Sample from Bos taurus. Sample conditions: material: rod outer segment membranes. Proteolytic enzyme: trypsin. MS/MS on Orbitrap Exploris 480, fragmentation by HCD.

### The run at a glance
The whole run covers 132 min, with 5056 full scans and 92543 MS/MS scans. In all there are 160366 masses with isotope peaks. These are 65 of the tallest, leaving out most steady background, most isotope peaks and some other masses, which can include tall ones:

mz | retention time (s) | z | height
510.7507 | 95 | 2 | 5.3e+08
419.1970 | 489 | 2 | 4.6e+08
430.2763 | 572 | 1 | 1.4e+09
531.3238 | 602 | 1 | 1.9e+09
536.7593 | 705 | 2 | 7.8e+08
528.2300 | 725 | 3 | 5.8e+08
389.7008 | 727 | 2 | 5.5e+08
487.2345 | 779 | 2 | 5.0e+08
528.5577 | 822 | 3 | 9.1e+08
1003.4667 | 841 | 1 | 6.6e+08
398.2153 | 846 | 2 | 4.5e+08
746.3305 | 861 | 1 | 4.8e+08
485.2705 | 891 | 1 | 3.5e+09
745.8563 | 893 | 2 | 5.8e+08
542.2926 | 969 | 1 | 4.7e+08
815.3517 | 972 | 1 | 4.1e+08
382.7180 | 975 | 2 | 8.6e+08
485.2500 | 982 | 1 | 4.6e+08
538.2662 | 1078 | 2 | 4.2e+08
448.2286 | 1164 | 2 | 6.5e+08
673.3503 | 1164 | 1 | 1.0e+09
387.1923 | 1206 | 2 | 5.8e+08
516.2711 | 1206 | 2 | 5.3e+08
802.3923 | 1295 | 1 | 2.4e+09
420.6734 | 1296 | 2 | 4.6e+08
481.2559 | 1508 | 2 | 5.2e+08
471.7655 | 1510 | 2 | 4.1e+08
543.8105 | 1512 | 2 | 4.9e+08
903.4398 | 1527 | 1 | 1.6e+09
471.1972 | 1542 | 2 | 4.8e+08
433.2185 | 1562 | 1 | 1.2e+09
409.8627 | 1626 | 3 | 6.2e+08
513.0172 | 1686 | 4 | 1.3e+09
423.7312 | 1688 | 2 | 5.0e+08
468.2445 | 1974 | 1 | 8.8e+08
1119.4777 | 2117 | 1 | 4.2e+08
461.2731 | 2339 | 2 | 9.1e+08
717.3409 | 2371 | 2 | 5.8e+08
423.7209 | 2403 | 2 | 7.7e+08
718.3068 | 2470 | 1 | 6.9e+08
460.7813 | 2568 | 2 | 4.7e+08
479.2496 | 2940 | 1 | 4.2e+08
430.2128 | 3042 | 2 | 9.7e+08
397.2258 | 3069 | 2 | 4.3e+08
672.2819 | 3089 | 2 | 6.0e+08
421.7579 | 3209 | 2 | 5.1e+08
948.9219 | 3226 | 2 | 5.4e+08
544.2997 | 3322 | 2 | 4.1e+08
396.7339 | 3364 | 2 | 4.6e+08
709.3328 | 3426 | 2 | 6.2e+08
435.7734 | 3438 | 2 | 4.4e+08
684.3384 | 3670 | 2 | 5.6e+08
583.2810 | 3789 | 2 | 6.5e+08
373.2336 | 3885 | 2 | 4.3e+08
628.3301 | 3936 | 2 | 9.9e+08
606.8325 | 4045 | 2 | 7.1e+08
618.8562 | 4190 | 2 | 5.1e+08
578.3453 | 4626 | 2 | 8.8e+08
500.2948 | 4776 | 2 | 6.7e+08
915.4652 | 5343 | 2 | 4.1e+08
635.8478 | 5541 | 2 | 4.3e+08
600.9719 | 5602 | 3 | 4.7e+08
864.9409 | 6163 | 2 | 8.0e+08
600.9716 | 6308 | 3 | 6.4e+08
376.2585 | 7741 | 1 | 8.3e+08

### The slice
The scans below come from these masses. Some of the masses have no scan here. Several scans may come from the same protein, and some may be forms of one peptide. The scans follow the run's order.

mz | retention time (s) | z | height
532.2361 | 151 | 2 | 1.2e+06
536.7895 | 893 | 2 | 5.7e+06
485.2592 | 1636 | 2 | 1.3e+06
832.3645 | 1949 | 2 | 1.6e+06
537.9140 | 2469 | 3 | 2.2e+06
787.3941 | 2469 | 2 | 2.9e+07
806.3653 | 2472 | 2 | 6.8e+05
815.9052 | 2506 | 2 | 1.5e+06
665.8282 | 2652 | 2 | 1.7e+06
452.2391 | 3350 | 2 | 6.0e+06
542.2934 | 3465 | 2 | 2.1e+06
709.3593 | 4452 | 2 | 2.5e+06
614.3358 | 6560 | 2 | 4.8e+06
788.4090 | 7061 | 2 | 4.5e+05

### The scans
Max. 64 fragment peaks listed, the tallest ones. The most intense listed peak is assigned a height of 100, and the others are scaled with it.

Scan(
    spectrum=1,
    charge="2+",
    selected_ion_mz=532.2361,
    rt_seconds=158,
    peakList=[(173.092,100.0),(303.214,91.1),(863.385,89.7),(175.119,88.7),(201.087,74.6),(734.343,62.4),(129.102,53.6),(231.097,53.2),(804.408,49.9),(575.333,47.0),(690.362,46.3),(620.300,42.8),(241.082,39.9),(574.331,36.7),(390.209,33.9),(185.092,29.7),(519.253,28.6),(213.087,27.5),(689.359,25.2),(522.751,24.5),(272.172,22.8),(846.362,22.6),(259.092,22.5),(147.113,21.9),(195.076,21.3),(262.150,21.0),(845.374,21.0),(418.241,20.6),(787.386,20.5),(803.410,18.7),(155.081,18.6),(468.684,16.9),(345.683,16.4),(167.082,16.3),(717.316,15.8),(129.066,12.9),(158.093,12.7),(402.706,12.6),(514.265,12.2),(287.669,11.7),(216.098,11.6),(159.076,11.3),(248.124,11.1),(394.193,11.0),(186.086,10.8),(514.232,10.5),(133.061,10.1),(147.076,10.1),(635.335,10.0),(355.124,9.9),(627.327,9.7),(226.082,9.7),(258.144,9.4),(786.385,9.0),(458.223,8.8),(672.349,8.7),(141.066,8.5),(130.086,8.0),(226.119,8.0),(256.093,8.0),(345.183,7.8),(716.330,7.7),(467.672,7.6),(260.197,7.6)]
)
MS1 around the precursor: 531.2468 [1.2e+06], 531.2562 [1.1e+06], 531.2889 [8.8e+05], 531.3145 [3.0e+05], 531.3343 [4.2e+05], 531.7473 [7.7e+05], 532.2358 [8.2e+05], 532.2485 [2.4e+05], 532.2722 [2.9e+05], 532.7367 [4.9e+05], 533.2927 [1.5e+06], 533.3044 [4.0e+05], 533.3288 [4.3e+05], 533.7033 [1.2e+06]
Labelled peaks:
* 158.093 = y(1)-NH3
* 173.092 = a(2)
* 175.119 = y(1)
* 201.087 = b(2)
* 262.150 = y(2)
* 390.209 = y(3)
* 519.253 = y(4)
* 620.300 = y(5)
* 716.330 = y(6)-H2O
* 717.316 = y(6)-NH3
* 734.343 = y(6)
* 845.374 = y(7)-H2O
* 846.362 = y(7)-NH3
* 863.385 = y(7)
Peptide candidates:
- AEENTEQSR (prob. 0.99)

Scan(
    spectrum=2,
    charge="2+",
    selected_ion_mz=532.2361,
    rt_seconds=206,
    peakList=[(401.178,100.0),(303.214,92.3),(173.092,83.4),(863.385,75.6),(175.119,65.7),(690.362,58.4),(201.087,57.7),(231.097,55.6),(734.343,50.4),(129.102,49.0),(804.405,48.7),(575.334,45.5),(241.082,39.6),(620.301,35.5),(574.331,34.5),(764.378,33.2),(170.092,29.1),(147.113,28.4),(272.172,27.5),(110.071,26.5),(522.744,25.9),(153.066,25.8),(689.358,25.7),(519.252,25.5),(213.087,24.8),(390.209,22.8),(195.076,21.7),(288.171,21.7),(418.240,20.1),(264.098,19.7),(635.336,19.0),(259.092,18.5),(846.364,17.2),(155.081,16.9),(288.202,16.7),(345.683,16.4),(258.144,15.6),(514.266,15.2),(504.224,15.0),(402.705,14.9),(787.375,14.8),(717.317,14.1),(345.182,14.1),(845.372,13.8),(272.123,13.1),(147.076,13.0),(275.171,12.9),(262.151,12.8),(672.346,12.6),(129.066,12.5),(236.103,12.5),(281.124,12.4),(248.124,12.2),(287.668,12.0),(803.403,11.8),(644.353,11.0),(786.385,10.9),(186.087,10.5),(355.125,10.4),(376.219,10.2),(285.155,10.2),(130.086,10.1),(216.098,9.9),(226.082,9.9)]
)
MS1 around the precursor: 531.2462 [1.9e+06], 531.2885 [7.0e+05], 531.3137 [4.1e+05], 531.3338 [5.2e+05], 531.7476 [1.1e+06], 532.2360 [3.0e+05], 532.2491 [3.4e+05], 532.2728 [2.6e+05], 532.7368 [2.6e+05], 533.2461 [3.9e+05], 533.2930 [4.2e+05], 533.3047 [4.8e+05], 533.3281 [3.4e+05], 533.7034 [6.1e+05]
The same precursor as scan 1. The peaks in common include that scan's b(2), y(1), y(2), y(3), y(4), y(5), y(6) and y(7).
Labelled peaks:
* 173.092 = a(2)
* 175.119 = y(1)
* 201.087 = b(2)
* 262.151 = y(2)
* 390.209 = y(3)
* 519.252 = y(4)
* 620.301 = y(5)
* 717.317 = y(6)-NH3
* 734.343 = y(6)
* 845.372 = y(7)-H2O
* 846.364 = y(7)-NH3
* 863.385 = y(7)
Peptide candidates:
- AEENTEQSR (prob. 0.99)

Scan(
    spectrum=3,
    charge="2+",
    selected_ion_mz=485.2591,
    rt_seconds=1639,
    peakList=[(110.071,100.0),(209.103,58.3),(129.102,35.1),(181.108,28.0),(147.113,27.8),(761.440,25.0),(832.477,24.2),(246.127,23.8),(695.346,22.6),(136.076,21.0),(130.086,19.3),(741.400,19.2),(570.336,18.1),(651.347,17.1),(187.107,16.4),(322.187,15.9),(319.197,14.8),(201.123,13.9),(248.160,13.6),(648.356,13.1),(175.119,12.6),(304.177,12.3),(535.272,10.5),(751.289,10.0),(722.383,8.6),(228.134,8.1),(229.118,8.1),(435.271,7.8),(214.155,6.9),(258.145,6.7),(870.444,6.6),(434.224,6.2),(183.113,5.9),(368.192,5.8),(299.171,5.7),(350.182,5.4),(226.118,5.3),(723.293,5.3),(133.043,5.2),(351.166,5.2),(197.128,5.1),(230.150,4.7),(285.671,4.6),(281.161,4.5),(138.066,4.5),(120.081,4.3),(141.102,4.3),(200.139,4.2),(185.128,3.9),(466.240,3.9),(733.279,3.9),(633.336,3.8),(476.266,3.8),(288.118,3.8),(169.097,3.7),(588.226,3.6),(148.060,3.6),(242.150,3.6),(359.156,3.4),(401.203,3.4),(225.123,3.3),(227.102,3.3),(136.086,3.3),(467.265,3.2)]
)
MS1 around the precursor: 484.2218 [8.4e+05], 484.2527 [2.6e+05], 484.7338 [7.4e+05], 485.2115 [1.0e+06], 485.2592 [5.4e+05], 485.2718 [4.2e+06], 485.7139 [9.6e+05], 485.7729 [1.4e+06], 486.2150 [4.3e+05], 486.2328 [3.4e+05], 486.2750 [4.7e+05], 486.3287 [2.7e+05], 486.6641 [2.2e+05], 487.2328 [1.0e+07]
Labelled peaks:
* 175.119 = y(1)
* 201.123 = a(2)
* 229.118 = b(2)
* 258.145 = a(3)
* 285.671 = y(5) 2+
* 570.336 = y(5)
* 741.400 = y(7)
* 870.444 = y(8)
Peptide candidates:
- VEGNPALNR (prob. 0.55)

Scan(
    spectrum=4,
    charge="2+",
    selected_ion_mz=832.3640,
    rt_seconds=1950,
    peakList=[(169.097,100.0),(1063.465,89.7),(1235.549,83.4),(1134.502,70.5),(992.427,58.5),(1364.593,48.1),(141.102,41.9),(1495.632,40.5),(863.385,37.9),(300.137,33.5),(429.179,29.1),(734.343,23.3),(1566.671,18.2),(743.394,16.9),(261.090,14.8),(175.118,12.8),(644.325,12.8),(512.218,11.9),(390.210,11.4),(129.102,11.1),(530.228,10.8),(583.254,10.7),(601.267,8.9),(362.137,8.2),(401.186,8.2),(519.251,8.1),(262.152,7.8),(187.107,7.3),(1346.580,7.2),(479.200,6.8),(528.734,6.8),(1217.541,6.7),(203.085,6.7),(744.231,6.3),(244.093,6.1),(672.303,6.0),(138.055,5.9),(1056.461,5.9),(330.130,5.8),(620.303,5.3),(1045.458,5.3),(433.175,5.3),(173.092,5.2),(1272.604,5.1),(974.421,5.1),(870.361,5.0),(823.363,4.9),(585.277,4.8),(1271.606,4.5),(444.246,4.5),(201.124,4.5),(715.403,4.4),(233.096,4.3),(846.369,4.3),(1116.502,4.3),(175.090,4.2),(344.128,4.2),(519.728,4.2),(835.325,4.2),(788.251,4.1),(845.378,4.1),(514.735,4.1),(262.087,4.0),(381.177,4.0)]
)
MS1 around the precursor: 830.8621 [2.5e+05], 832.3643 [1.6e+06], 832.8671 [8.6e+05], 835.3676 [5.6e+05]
Against scan 1, the neutral mass is about 600.26 Da heavier. Recurring here: scan 1's y(1), y(2), y(3), y(4), y(5), y(6) and y(7).
Labelled peaks:
* 141.102 = a(2)
* 169.097 = b(2)
* 173.092 = int. TA
* 175.090 = int. AM-CO
* 175.118 = y(1)
* 203.085 = int. AM
* 233.096 = int. ME-CO
* 244.093 = int. EN
* 261.090 = int. ME
* 262.152 = y(2)
* 300.137 = b(3)
* 330.130 = int. AEE
* 344.128 = int. MET-H2O
* 362.137 = int. MET
* 390.210 = y(3)
* 401.186 = a(4)
* 429.179 = b(4)
* 433.175 = int. AMET
* 512.218 = b(5)-H2O
* 519.251 = y(4)
* 530.228 = b(5)
* 583.254 = b(6)-H2O
* 601.267 = b(6)
* 620.303 = y(5)
* 672.303 = b(7)
* 734.343 = y(6)
* 823.363 = parent-H2O 2+
* 845.378 = y(7)-H2O
* 863.385 = y(7)
* 974.421 = y(8)-H2O
* 992.427 = y(8)
* 1045.458 = y(9)-H2O
* 1063.465 = y(9)
* 1116.502 = y(10)-H2O
* 1134.502 = y(10)
* 1217.541 = y(11)-H2O
* 1235.549 = y(11)
* 1346.580 = y(12)-H2O
* 1364.593 = y(12)
* 1495.632 = y(13)
* 1566.671 = y(14)
Peptide candidates:
- PAMETAAEENTEQSR (prob. 0.99)

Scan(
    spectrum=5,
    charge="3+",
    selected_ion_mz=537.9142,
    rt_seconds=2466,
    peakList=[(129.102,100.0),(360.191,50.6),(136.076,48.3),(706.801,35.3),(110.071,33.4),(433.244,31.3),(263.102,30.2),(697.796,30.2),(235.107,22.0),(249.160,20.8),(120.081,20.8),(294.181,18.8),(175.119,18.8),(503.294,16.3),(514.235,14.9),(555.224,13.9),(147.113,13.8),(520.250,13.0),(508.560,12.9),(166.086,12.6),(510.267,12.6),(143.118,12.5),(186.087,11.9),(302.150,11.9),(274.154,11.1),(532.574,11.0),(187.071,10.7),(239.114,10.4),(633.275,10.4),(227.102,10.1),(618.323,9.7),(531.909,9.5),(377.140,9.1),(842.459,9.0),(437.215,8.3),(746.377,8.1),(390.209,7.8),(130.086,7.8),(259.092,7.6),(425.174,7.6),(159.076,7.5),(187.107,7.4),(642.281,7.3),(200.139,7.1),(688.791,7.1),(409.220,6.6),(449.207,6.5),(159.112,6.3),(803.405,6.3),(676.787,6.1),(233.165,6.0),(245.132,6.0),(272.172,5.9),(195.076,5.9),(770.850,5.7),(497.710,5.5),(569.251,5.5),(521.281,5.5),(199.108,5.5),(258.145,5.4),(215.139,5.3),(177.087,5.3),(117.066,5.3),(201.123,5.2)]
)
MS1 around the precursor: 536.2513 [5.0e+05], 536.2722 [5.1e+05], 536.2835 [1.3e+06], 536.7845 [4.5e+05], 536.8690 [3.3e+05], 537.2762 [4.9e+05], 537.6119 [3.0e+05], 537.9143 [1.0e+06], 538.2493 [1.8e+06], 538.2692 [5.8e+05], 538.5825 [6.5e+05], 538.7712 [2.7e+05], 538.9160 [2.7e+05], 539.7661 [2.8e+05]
Labelled peaks:
* 175.119 = y(1)
* 200.139 = b(2)
* 377.140 = b(6) 2+
* 390.209 = y(3)
* 497.710 = b(8) 2+
* 503.294 = y(4)
* 514.235 = y(12) 3+
* 531.909 = parent-H2O 3+
* 555.224 = b(9) 2+
* 569.251 = b(5)-NH3
* 618.323 = y(5)
* 633.275 = y(10)-H2O 2+
* 642.281 = y(10) 2+
* 697.796 = y(11)-H2O 2+
* 706.801 = y(11) 2+
* 746.377 = y(6)
* 770.850 = y(12) 2+
Peptide candidates:
- AKEEQELQDIQSR with a calcium ion in place of two protons (+37.947 Da); the site is not settled (prob. 0.90)

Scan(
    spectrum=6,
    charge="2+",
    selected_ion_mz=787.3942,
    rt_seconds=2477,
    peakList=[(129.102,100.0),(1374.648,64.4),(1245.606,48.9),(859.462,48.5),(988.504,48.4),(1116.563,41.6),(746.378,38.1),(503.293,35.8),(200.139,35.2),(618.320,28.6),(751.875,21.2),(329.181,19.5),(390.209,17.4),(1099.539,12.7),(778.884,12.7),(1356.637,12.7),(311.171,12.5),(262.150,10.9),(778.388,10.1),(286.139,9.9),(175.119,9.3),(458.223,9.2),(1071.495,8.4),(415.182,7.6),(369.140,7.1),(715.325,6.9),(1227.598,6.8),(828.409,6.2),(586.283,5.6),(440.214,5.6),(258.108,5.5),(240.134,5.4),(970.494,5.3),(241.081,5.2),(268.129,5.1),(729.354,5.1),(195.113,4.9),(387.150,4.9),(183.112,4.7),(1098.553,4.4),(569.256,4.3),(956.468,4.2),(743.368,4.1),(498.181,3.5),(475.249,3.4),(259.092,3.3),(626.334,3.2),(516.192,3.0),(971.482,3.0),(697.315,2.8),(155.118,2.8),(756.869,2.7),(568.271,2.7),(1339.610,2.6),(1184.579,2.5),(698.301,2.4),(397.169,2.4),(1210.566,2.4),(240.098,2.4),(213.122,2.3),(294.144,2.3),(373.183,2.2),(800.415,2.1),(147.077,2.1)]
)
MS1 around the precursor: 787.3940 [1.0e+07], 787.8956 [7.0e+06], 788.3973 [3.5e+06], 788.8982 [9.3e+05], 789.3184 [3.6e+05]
Against scan 5, this peptide measures about 37.95 Da lighter. Recurring here: that scan's b(2), y(1), y(3), y(4), y(5) and y(6). Moved by the same mass, divided by the ion's charge: scan 5's y(12) 2+ to 751.875.
Labelled peaks:
* 175.119 = y(1)
* 183.112 = b(2)-NH3
* 200.139 = b(2)
* 240.098 = int. EQ-H2O
* 241.081 = int. EE-H2O
* 258.108 = int. EQ
* 259.092 = int. EE
* 262.150 = y(2)
* 311.171 = b(3)-H2O
* 329.181 = b(3)
* 369.140 = int. EEQ-H2O
* 373.183 = y(3)-NH3
* 387.150 = int. EEQ
* 390.209 = y(3)
* 440.214 = b(4)-H2O
* 458.223 = b(4)
* 503.293 = y(4)
* 516.192 = int. EEQE
* 568.271 = b(5)-H2O
* 569.256 = b(5)-NH3
* 586.283 = b(5)
* 618.320 = y(5)
* 697.315 = b(6)-H2O
* 698.301 = b(6)-NH3
* 715.325 = b(6)
* 729.354 = y(6)-NH3
* 743.368 = y(12)-NH3 2+
* 746.378 = y(6)
* 751.875 = y(12) 2+
* 778.388 = parent-H2O 2+
* 778.884 = parent-NH3 2+
* 800.415 = a(7)
* 828.409 = b(7)
* 859.462 = y(7)
* 956.468 = b(8)
* 970.494 = y(8)-H2O
* 971.482 = y(8)-NH3
* 988.504 = y(8)
* 1071.495 = b(9)
* 1098.553 = y(9)-H2O
* 1099.539 = y(9)-NH3
* 1116.563 = y(9)
* 1184.579 = b(10)
* 1227.598 = y(10)-H2O
* 1245.606 = y(10)
* 1356.637 = y(11)-H2O
* 1374.648 = y(11)
Peptide candidates:
- AKEEQELQDIQSR (prob. 0.99)

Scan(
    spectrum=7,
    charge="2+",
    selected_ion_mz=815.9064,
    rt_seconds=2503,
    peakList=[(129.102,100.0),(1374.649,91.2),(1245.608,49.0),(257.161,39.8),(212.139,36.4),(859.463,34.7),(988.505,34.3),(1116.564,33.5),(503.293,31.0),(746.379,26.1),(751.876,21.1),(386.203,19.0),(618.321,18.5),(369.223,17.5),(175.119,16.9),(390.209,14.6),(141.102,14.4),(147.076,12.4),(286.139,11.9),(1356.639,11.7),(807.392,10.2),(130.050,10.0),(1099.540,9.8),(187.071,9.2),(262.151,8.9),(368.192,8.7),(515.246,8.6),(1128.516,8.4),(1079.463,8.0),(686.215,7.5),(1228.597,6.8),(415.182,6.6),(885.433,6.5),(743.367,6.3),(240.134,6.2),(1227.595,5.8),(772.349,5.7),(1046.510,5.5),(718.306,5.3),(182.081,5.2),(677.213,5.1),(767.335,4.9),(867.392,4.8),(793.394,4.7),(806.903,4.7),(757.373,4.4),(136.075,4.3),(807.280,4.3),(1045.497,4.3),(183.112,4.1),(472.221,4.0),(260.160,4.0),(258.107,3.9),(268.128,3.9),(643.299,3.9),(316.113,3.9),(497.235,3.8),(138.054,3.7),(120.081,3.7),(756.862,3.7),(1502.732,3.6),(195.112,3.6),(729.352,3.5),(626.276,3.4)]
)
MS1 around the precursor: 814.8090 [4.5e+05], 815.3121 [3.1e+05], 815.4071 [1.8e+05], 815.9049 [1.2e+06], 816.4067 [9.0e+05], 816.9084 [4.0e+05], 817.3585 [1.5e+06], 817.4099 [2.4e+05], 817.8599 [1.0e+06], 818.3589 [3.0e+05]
Against scan 6, the neutral mass is about 57.02 Da heavier. Recurring here: scan 6's y(5), y(6), y(7), y(8), y(9), y(10), y(11) and y(12) 2+. Moved by the same mass: scan 6's b(2) to 257.161, b(3) to 386.203, b(4) to 515.246, b(5) to 643.299, b(6) to 772.349.
Labelled peaks:
* 175.119 = y(1)
* 240.134 = b(2)-NH3
* 257.161 = b(2)
* 258.107 = int. EQ
* 262.151 = y(2)
* 368.192 = b(3)-H2O
* 386.203 = b(3)
* 390.209 = y(3)
* 497.235 = b(4)-H2O
* 503.293 = y(4)
* 515.246 = b(4)
* 618.321 = y(5)
* 626.276 = b(5)-NH3
* 643.299 = b(5)
* 729.352 = y(6)-NH3
* 743.367 = y(12)-NH3 2+
* 746.379 = y(6)
* 751.876 = y(12) 2+
* 772.349 = b(6)
* 806.903 = parent-H2O 2+
* 807.392 = parent-NH3 2+
* 859.463 = y(7)
* 885.433 = b(7)
* 988.505 = y(8)
* 1099.540 = y(9)-NH3
* 1116.564 = y(9)
* 1128.516 = b(9)
* 1227.595 = y(10)-H2O
* 1228.597 = y(10)-H2O 13C
* 1245.608 = y(10)
* 1356.639 = y(11)-H2O
* 1374.649 = y(11)
* 1502.732 = y(12)
Peptide candidates:
- [Carbamidomethyl]-AKEEQELQDIQSR (prob. 0.85)

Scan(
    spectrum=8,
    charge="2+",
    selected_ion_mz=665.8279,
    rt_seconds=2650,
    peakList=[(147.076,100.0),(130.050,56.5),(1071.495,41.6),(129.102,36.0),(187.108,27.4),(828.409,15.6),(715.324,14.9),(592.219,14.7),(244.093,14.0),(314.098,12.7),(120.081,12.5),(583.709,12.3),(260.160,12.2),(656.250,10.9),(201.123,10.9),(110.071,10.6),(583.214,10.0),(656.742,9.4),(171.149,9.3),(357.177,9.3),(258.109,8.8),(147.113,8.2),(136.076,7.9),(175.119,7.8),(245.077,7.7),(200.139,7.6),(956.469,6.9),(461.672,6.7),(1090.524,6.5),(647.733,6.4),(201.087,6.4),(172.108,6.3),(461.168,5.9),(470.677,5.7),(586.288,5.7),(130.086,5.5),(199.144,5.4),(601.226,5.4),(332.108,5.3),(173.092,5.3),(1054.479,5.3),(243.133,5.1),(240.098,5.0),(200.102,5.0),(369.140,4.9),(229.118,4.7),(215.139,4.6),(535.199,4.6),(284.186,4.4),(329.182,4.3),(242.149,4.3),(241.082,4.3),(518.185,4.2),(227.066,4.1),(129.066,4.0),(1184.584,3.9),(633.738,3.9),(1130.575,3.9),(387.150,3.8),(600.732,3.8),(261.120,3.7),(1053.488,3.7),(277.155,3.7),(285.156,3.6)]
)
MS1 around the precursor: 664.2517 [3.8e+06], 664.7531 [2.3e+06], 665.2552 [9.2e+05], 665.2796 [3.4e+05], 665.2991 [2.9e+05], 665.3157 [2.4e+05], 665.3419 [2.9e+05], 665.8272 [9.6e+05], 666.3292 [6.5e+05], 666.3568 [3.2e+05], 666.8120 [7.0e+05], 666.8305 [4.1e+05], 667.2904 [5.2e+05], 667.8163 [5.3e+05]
Relative to scan 6, the neutral mass is about 243.13 Da lighter. Recurring here: that scan's b(2), b(3), b(5), b(6), b(7), b(8), b(9) and b(10). Moved by the same mass: scan 6's y(3) to 147.076 (y(1) here), y(4) to 260.160 (y(2) here).
Labelled peaks:
* 129.066 = y(1)-H2O
* 130.050 = y(1)-NH3
* 147.076 = y(1)
* 200.139 = b(2)
* 201.123 = int. DI-CO
* 229.118 = int. DI
* 240.098 = int. EQ-H2O
* 242.149 = y(2)-H2O
* 243.133 = y(2)-NH3
* 244.093 = int. QD
* 258.109 = int. EQ
* 260.160 = y(2)
* 329.182 = b(3)
* 357.177 = y(3)-H2O
* 369.140 = int. EEQ-H2O
* 387.150 = int. EEQ
* 586.288 = b(5)
* 715.324 = b(6)
* 828.409 = b(7)
* 956.469 = b(8)
* 1053.488 = b(9)-H2O
* 1071.495 = b(9)
* 1184.584 = b(10)
Peptide candidates:
- AKEEQELQDIQ (prob. 0.99)

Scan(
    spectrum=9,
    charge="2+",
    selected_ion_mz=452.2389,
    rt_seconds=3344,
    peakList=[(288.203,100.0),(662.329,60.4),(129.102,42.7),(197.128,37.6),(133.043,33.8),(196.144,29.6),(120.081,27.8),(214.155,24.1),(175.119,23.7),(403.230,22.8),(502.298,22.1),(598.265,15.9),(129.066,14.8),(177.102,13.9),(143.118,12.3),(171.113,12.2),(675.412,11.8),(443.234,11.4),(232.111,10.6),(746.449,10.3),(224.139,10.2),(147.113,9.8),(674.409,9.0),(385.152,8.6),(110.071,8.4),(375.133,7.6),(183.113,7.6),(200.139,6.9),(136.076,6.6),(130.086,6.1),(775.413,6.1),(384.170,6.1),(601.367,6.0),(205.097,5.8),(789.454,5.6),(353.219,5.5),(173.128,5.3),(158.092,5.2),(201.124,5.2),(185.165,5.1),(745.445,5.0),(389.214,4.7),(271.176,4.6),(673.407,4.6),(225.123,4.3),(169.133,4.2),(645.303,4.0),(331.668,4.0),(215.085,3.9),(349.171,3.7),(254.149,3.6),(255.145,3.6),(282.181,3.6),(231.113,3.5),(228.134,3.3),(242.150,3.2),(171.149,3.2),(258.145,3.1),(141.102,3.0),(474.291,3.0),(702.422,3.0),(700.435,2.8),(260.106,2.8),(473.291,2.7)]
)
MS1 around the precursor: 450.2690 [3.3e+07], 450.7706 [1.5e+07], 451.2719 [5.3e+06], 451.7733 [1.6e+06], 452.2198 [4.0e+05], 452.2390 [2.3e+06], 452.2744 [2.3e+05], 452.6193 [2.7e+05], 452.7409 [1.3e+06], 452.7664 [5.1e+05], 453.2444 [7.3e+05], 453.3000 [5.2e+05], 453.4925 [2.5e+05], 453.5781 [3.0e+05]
Labelled peaks:
* 133.043 = C(cam) immonium
* 158.092 = y(1)-NH3
* 175.119 = y(1)
* 214.155 = a(2)
* 224.139 = b(2)-H2O
* 225.123 = b(2)-NH3
* 232.111 = int. C[Carbamidomethyl]V-CO
* 242.150 = b(2)
* 260.106 = int. C[Carbamidomethyl]V
* 271.176 = y(2)-NH3
* 288.203 = y(2)
* 331.668 = y(5) 2+
* 375.133 = int. C[Carbamidomethyl]VD
* 384.170 = b(3)-H2O
* 385.152 = b(3)-NH3
* 403.230 = y(3)
* 443.234 = parent-H2O 2+
* 502.298 = y(4)
* 598.265 = b(5)-H2O
* 645.303 = y(5)-NH3
* 662.329 = y(5)
* 775.413 = y(6)
Peptide candidates:
- QIC[Carbamidomethyl]VDIR (prob. 0.99)

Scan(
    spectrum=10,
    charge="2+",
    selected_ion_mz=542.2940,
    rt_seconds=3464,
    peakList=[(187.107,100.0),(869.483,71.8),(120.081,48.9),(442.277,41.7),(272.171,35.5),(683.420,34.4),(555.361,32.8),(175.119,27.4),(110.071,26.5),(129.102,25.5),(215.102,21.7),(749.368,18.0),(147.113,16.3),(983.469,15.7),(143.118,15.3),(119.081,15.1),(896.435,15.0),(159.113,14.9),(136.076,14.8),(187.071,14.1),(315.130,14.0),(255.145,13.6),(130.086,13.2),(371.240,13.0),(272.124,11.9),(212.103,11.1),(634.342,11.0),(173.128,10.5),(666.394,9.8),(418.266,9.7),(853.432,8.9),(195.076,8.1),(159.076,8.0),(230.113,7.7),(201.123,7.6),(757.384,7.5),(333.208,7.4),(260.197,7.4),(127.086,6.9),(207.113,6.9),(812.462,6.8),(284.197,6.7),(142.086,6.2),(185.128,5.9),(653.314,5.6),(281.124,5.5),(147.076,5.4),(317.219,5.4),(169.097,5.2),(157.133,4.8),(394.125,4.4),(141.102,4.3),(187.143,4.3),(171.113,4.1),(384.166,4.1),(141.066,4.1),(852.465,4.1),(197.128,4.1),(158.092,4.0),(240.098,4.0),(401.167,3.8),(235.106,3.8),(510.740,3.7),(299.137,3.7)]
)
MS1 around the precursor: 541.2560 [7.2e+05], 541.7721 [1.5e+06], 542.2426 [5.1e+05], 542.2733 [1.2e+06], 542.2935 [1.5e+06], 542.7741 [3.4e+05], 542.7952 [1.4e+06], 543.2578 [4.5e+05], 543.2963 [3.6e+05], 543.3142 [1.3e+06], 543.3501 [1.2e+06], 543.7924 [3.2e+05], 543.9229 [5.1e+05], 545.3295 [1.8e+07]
Labelled peaks:
* 143.118 = int. AV-CO
* 157.133 = int. IA-CO
* 158.092 = y(1)-NH3
* 159.076 = int. GE-CO
* 171.113 = int. AV
* 175.119 = y(1)
* 185.128 = int. IA
* 187.071 = int. GE
* 187.107 = a(2)
* 197.128 = int. VP
* 215.102 = b(2)
* 255.145 = y(2)-NH3
* 272.124 = b(3)
* 272.171 = y(2)
* 284.197 = int. IAV
* 315.130 = int. GEQ
* 371.240 = y(3)
* 401.167 = b(4)
* 442.277 = y(4)
* 555.361 = y(5)
* 666.394 = y(6)-NH3
* 683.420 = y(6)
* 812.462 = y(7)
* 852.465 = y(8)-NH3
* 869.483 = y(8)
Peptide candidates:
- DVGEQIAVPR (prob. 0.99)

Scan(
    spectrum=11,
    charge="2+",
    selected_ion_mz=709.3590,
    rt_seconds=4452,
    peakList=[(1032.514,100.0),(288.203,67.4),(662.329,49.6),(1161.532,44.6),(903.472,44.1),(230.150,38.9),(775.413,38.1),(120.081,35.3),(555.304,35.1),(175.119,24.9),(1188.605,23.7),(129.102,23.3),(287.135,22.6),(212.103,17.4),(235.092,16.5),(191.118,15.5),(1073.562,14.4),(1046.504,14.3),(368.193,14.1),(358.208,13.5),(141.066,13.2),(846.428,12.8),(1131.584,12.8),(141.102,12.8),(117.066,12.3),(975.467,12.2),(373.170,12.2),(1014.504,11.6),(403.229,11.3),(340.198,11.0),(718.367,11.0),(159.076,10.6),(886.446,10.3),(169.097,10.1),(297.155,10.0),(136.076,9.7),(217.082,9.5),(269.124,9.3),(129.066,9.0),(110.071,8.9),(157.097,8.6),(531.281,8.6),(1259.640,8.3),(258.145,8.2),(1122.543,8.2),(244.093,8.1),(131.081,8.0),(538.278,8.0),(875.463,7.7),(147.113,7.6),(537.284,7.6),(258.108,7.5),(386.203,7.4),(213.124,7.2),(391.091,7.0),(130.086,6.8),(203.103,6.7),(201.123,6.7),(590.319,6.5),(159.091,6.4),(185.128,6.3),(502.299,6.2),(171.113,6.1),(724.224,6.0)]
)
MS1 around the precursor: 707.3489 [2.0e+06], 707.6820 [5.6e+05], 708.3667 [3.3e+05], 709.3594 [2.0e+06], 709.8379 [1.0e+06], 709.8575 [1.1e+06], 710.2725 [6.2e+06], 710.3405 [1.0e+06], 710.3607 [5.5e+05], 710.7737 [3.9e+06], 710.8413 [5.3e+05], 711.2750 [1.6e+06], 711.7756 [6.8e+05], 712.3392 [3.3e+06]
Relative to scan 9, this peptide measures about 514.24 Da heavier. The peaks in common include that scan's y(1), y(2), y(3), y(4), y(5) and y(6).
Labelled peaks:
* 129.066 = int. AG
* 129.102 = int. GV-CO
* 131.081 = a(2)
* 141.066 = b(2)-H2O
* 157.097 = int. GV
* 159.076 = b(2)
* 175.119 = y(1)
* 212.103 = b(3)-H2O
* 258.108 = int. EQ
* 269.124 = b(4)-H2O
* 287.135 = b(4)
* 288.203 = y(2)
* 358.208 = a(5)
* 368.193 = b(5)-H2O
* 386.203 = b(5)
* 403.229 = y(3)
* 502.299 = y(4)
* 662.329 = y(5)
* 775.413 = y(6)
* 886.446 = y(7)-NH3
* 903.472 = y(7)
* 1014.504 = y(8)-H2O
* 1032.514 = y(8)
* 1131.584 = y(9)
* 1188.605 = y(10)
* 1259.640 = y(11)
Peptide candidates:
- GTAGVEQIC[Carbamidomethyl]VDIR (prob. 0.99)

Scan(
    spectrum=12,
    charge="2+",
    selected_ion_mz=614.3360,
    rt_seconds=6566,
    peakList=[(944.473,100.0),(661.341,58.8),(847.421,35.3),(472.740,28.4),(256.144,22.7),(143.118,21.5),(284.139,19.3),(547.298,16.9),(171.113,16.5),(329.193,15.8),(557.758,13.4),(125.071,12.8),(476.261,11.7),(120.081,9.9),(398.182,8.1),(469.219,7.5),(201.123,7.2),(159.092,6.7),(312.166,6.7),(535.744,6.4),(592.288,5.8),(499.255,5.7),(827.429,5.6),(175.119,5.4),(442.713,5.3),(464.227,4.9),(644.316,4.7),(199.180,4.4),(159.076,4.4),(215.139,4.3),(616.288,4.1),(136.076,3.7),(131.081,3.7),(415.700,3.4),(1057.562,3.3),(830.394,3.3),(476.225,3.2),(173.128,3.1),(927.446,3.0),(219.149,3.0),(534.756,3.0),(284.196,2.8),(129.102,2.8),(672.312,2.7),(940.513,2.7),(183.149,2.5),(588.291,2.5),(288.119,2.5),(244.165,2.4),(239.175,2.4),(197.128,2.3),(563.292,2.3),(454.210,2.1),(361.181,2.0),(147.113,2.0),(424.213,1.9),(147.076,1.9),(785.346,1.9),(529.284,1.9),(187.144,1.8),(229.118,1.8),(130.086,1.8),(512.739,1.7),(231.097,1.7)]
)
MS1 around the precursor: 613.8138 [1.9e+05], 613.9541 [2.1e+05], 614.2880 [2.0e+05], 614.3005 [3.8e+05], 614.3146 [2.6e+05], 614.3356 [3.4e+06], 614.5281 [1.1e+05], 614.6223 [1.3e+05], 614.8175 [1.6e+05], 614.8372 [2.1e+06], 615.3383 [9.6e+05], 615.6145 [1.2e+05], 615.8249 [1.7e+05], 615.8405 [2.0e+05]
Labelled peaks:
* 120.081 = F immonium
* 143.118 = a(2)
* 159.092 = W immonium
* 171.113 = b(2)
* 175.119 = y(1)
* 256.144 = int. PW-CO
* 284.139 = int. PW
* 284.196 = b(3)
* 312.166 = y(3)-NH3
* 329.193 = y(3)
* 398.182 = int. PWN
* 415.700 = y(7)-NH3 2+
* 424.213 = y(7) 2+
* 464.227 = y(8)-NH3 2+
* 469.219 = int. PWNA
* 472.740 = y(8) 2+
* 476.261 = y(4)
* 529.284 = y(9) 2+
* 547.298 = y(5)
* 616.288 = int. PWNAF
* 644.316 = y(6)-NH3
* 661.341 = y(6)
* 830.394 = y(7)-NH3
* 847.421 = y(7)
* 927.446 = y(8)-NH3
* 944.473 = y(8)
* 1057.562 = y(9)
Peptide candidates:
- GIIPWNAFPGR (prob. 0.99)

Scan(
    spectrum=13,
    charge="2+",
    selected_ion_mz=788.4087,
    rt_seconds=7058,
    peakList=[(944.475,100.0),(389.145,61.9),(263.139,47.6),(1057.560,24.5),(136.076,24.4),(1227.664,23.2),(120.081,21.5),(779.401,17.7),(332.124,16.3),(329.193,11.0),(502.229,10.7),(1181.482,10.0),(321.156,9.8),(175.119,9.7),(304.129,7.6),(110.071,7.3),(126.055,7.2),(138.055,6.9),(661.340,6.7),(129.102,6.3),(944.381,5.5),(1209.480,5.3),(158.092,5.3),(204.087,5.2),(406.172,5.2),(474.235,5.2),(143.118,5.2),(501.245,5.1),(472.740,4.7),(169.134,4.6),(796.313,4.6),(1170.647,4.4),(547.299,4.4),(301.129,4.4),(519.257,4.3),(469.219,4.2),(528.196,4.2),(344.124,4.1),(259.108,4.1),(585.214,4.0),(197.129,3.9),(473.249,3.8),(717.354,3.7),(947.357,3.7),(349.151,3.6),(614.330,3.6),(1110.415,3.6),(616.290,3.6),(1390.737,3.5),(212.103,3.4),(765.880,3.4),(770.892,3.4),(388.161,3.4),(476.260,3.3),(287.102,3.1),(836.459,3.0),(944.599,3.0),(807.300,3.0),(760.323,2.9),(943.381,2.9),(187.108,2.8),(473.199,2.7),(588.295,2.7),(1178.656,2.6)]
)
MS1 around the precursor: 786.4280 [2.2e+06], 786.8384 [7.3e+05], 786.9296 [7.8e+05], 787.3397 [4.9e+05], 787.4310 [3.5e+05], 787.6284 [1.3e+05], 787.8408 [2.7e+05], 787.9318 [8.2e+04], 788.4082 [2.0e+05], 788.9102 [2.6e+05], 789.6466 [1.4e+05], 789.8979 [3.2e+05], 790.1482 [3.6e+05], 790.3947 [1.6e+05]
Labelled peaks:
* 120.081 = F immonium
* 136.076 = Y immonium
* 158.092 = a(1)
* 175.119 = y(1)
* 301.129 = int. WN
* 321.156 = a(2)
* 329.193 = y(3)
* 332.124 = b(2)-NH3
* 349.151 = b(2)
* 388.161 = b(3)-H2O
* 389.145 = b(3)-NH3
* 406.172 = b(3)
* 469.219 = int. PWNA
* 472.740 = y(8) 2+
* 476.260 = y(4)
* 501.245 = b(4)-H2O
* 502.229 = b(4)-NH3
* 519.257 = b(4)
* 547.299 = y(5)
* 614.330 = y(11) 2+
* 616.290 = int. PWNAF
* 661.340 = y(6)
* 779.401 = parent-H2O 2+
* 944.475 = y(8)
* 1057.560 = y(9)
* 1170.647 = y(10)
* 1227.664 = y(11)
* 1390.737 = y(12)
Peptide candidates:
- [Carbamidomethyl]-QYGIIPWNAFPGR (prob. 0.35)

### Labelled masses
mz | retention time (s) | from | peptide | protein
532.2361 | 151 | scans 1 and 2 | AEENTEQSR | GPM6B
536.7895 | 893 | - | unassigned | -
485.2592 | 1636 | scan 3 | VEGNPALNR (uncertain) | DYNC1I2, if the peptide is right
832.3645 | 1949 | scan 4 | PAMETAAEENTEQSR | GPM6B
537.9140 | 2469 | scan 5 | AKEEQELQDIQSR plus a calcium ion in place of two protons (+37.947 Da), site not determined | GPM6B
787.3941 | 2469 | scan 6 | AKEEQELQDIQSR | GPM6B
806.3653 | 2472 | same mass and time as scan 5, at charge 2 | AKEEQELQDIQSR with a calcium ion in place of two protons (+37.947 Da); the site is not settled | GPM6B
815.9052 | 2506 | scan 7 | [Carbamidomethyl]-AKEEQELQDIQSR | GPM6B
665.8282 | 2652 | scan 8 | AKEEQELQDIQ | GPM6B
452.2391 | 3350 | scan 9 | QIC[Carbamidomethyl]VDIR | GPM6B
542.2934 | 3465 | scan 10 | DVGEQIAVPR | DYNC1I2
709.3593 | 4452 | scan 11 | GTAGVEQIC[Carbamidomethyl]VDIR | GPM6B
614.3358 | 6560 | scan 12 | GIIPWNAFPGR | GPM6B
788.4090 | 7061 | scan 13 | [Carbamidomethyl]-QYGIIPWNAFPGR (only a guess) | GPM6B, if the peptide is right

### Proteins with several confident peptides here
- Scans 1, 2, 4, 5, 6, 7, 8, 9, 11 and 12: 7 peptides of Glycoprotein M6B (GPM6B, A0A3Q1MJ56). These scans cover residues 3-17, 218-230, 233-243 and 285-297 of its 306 residues. Scan 13 may belong here too.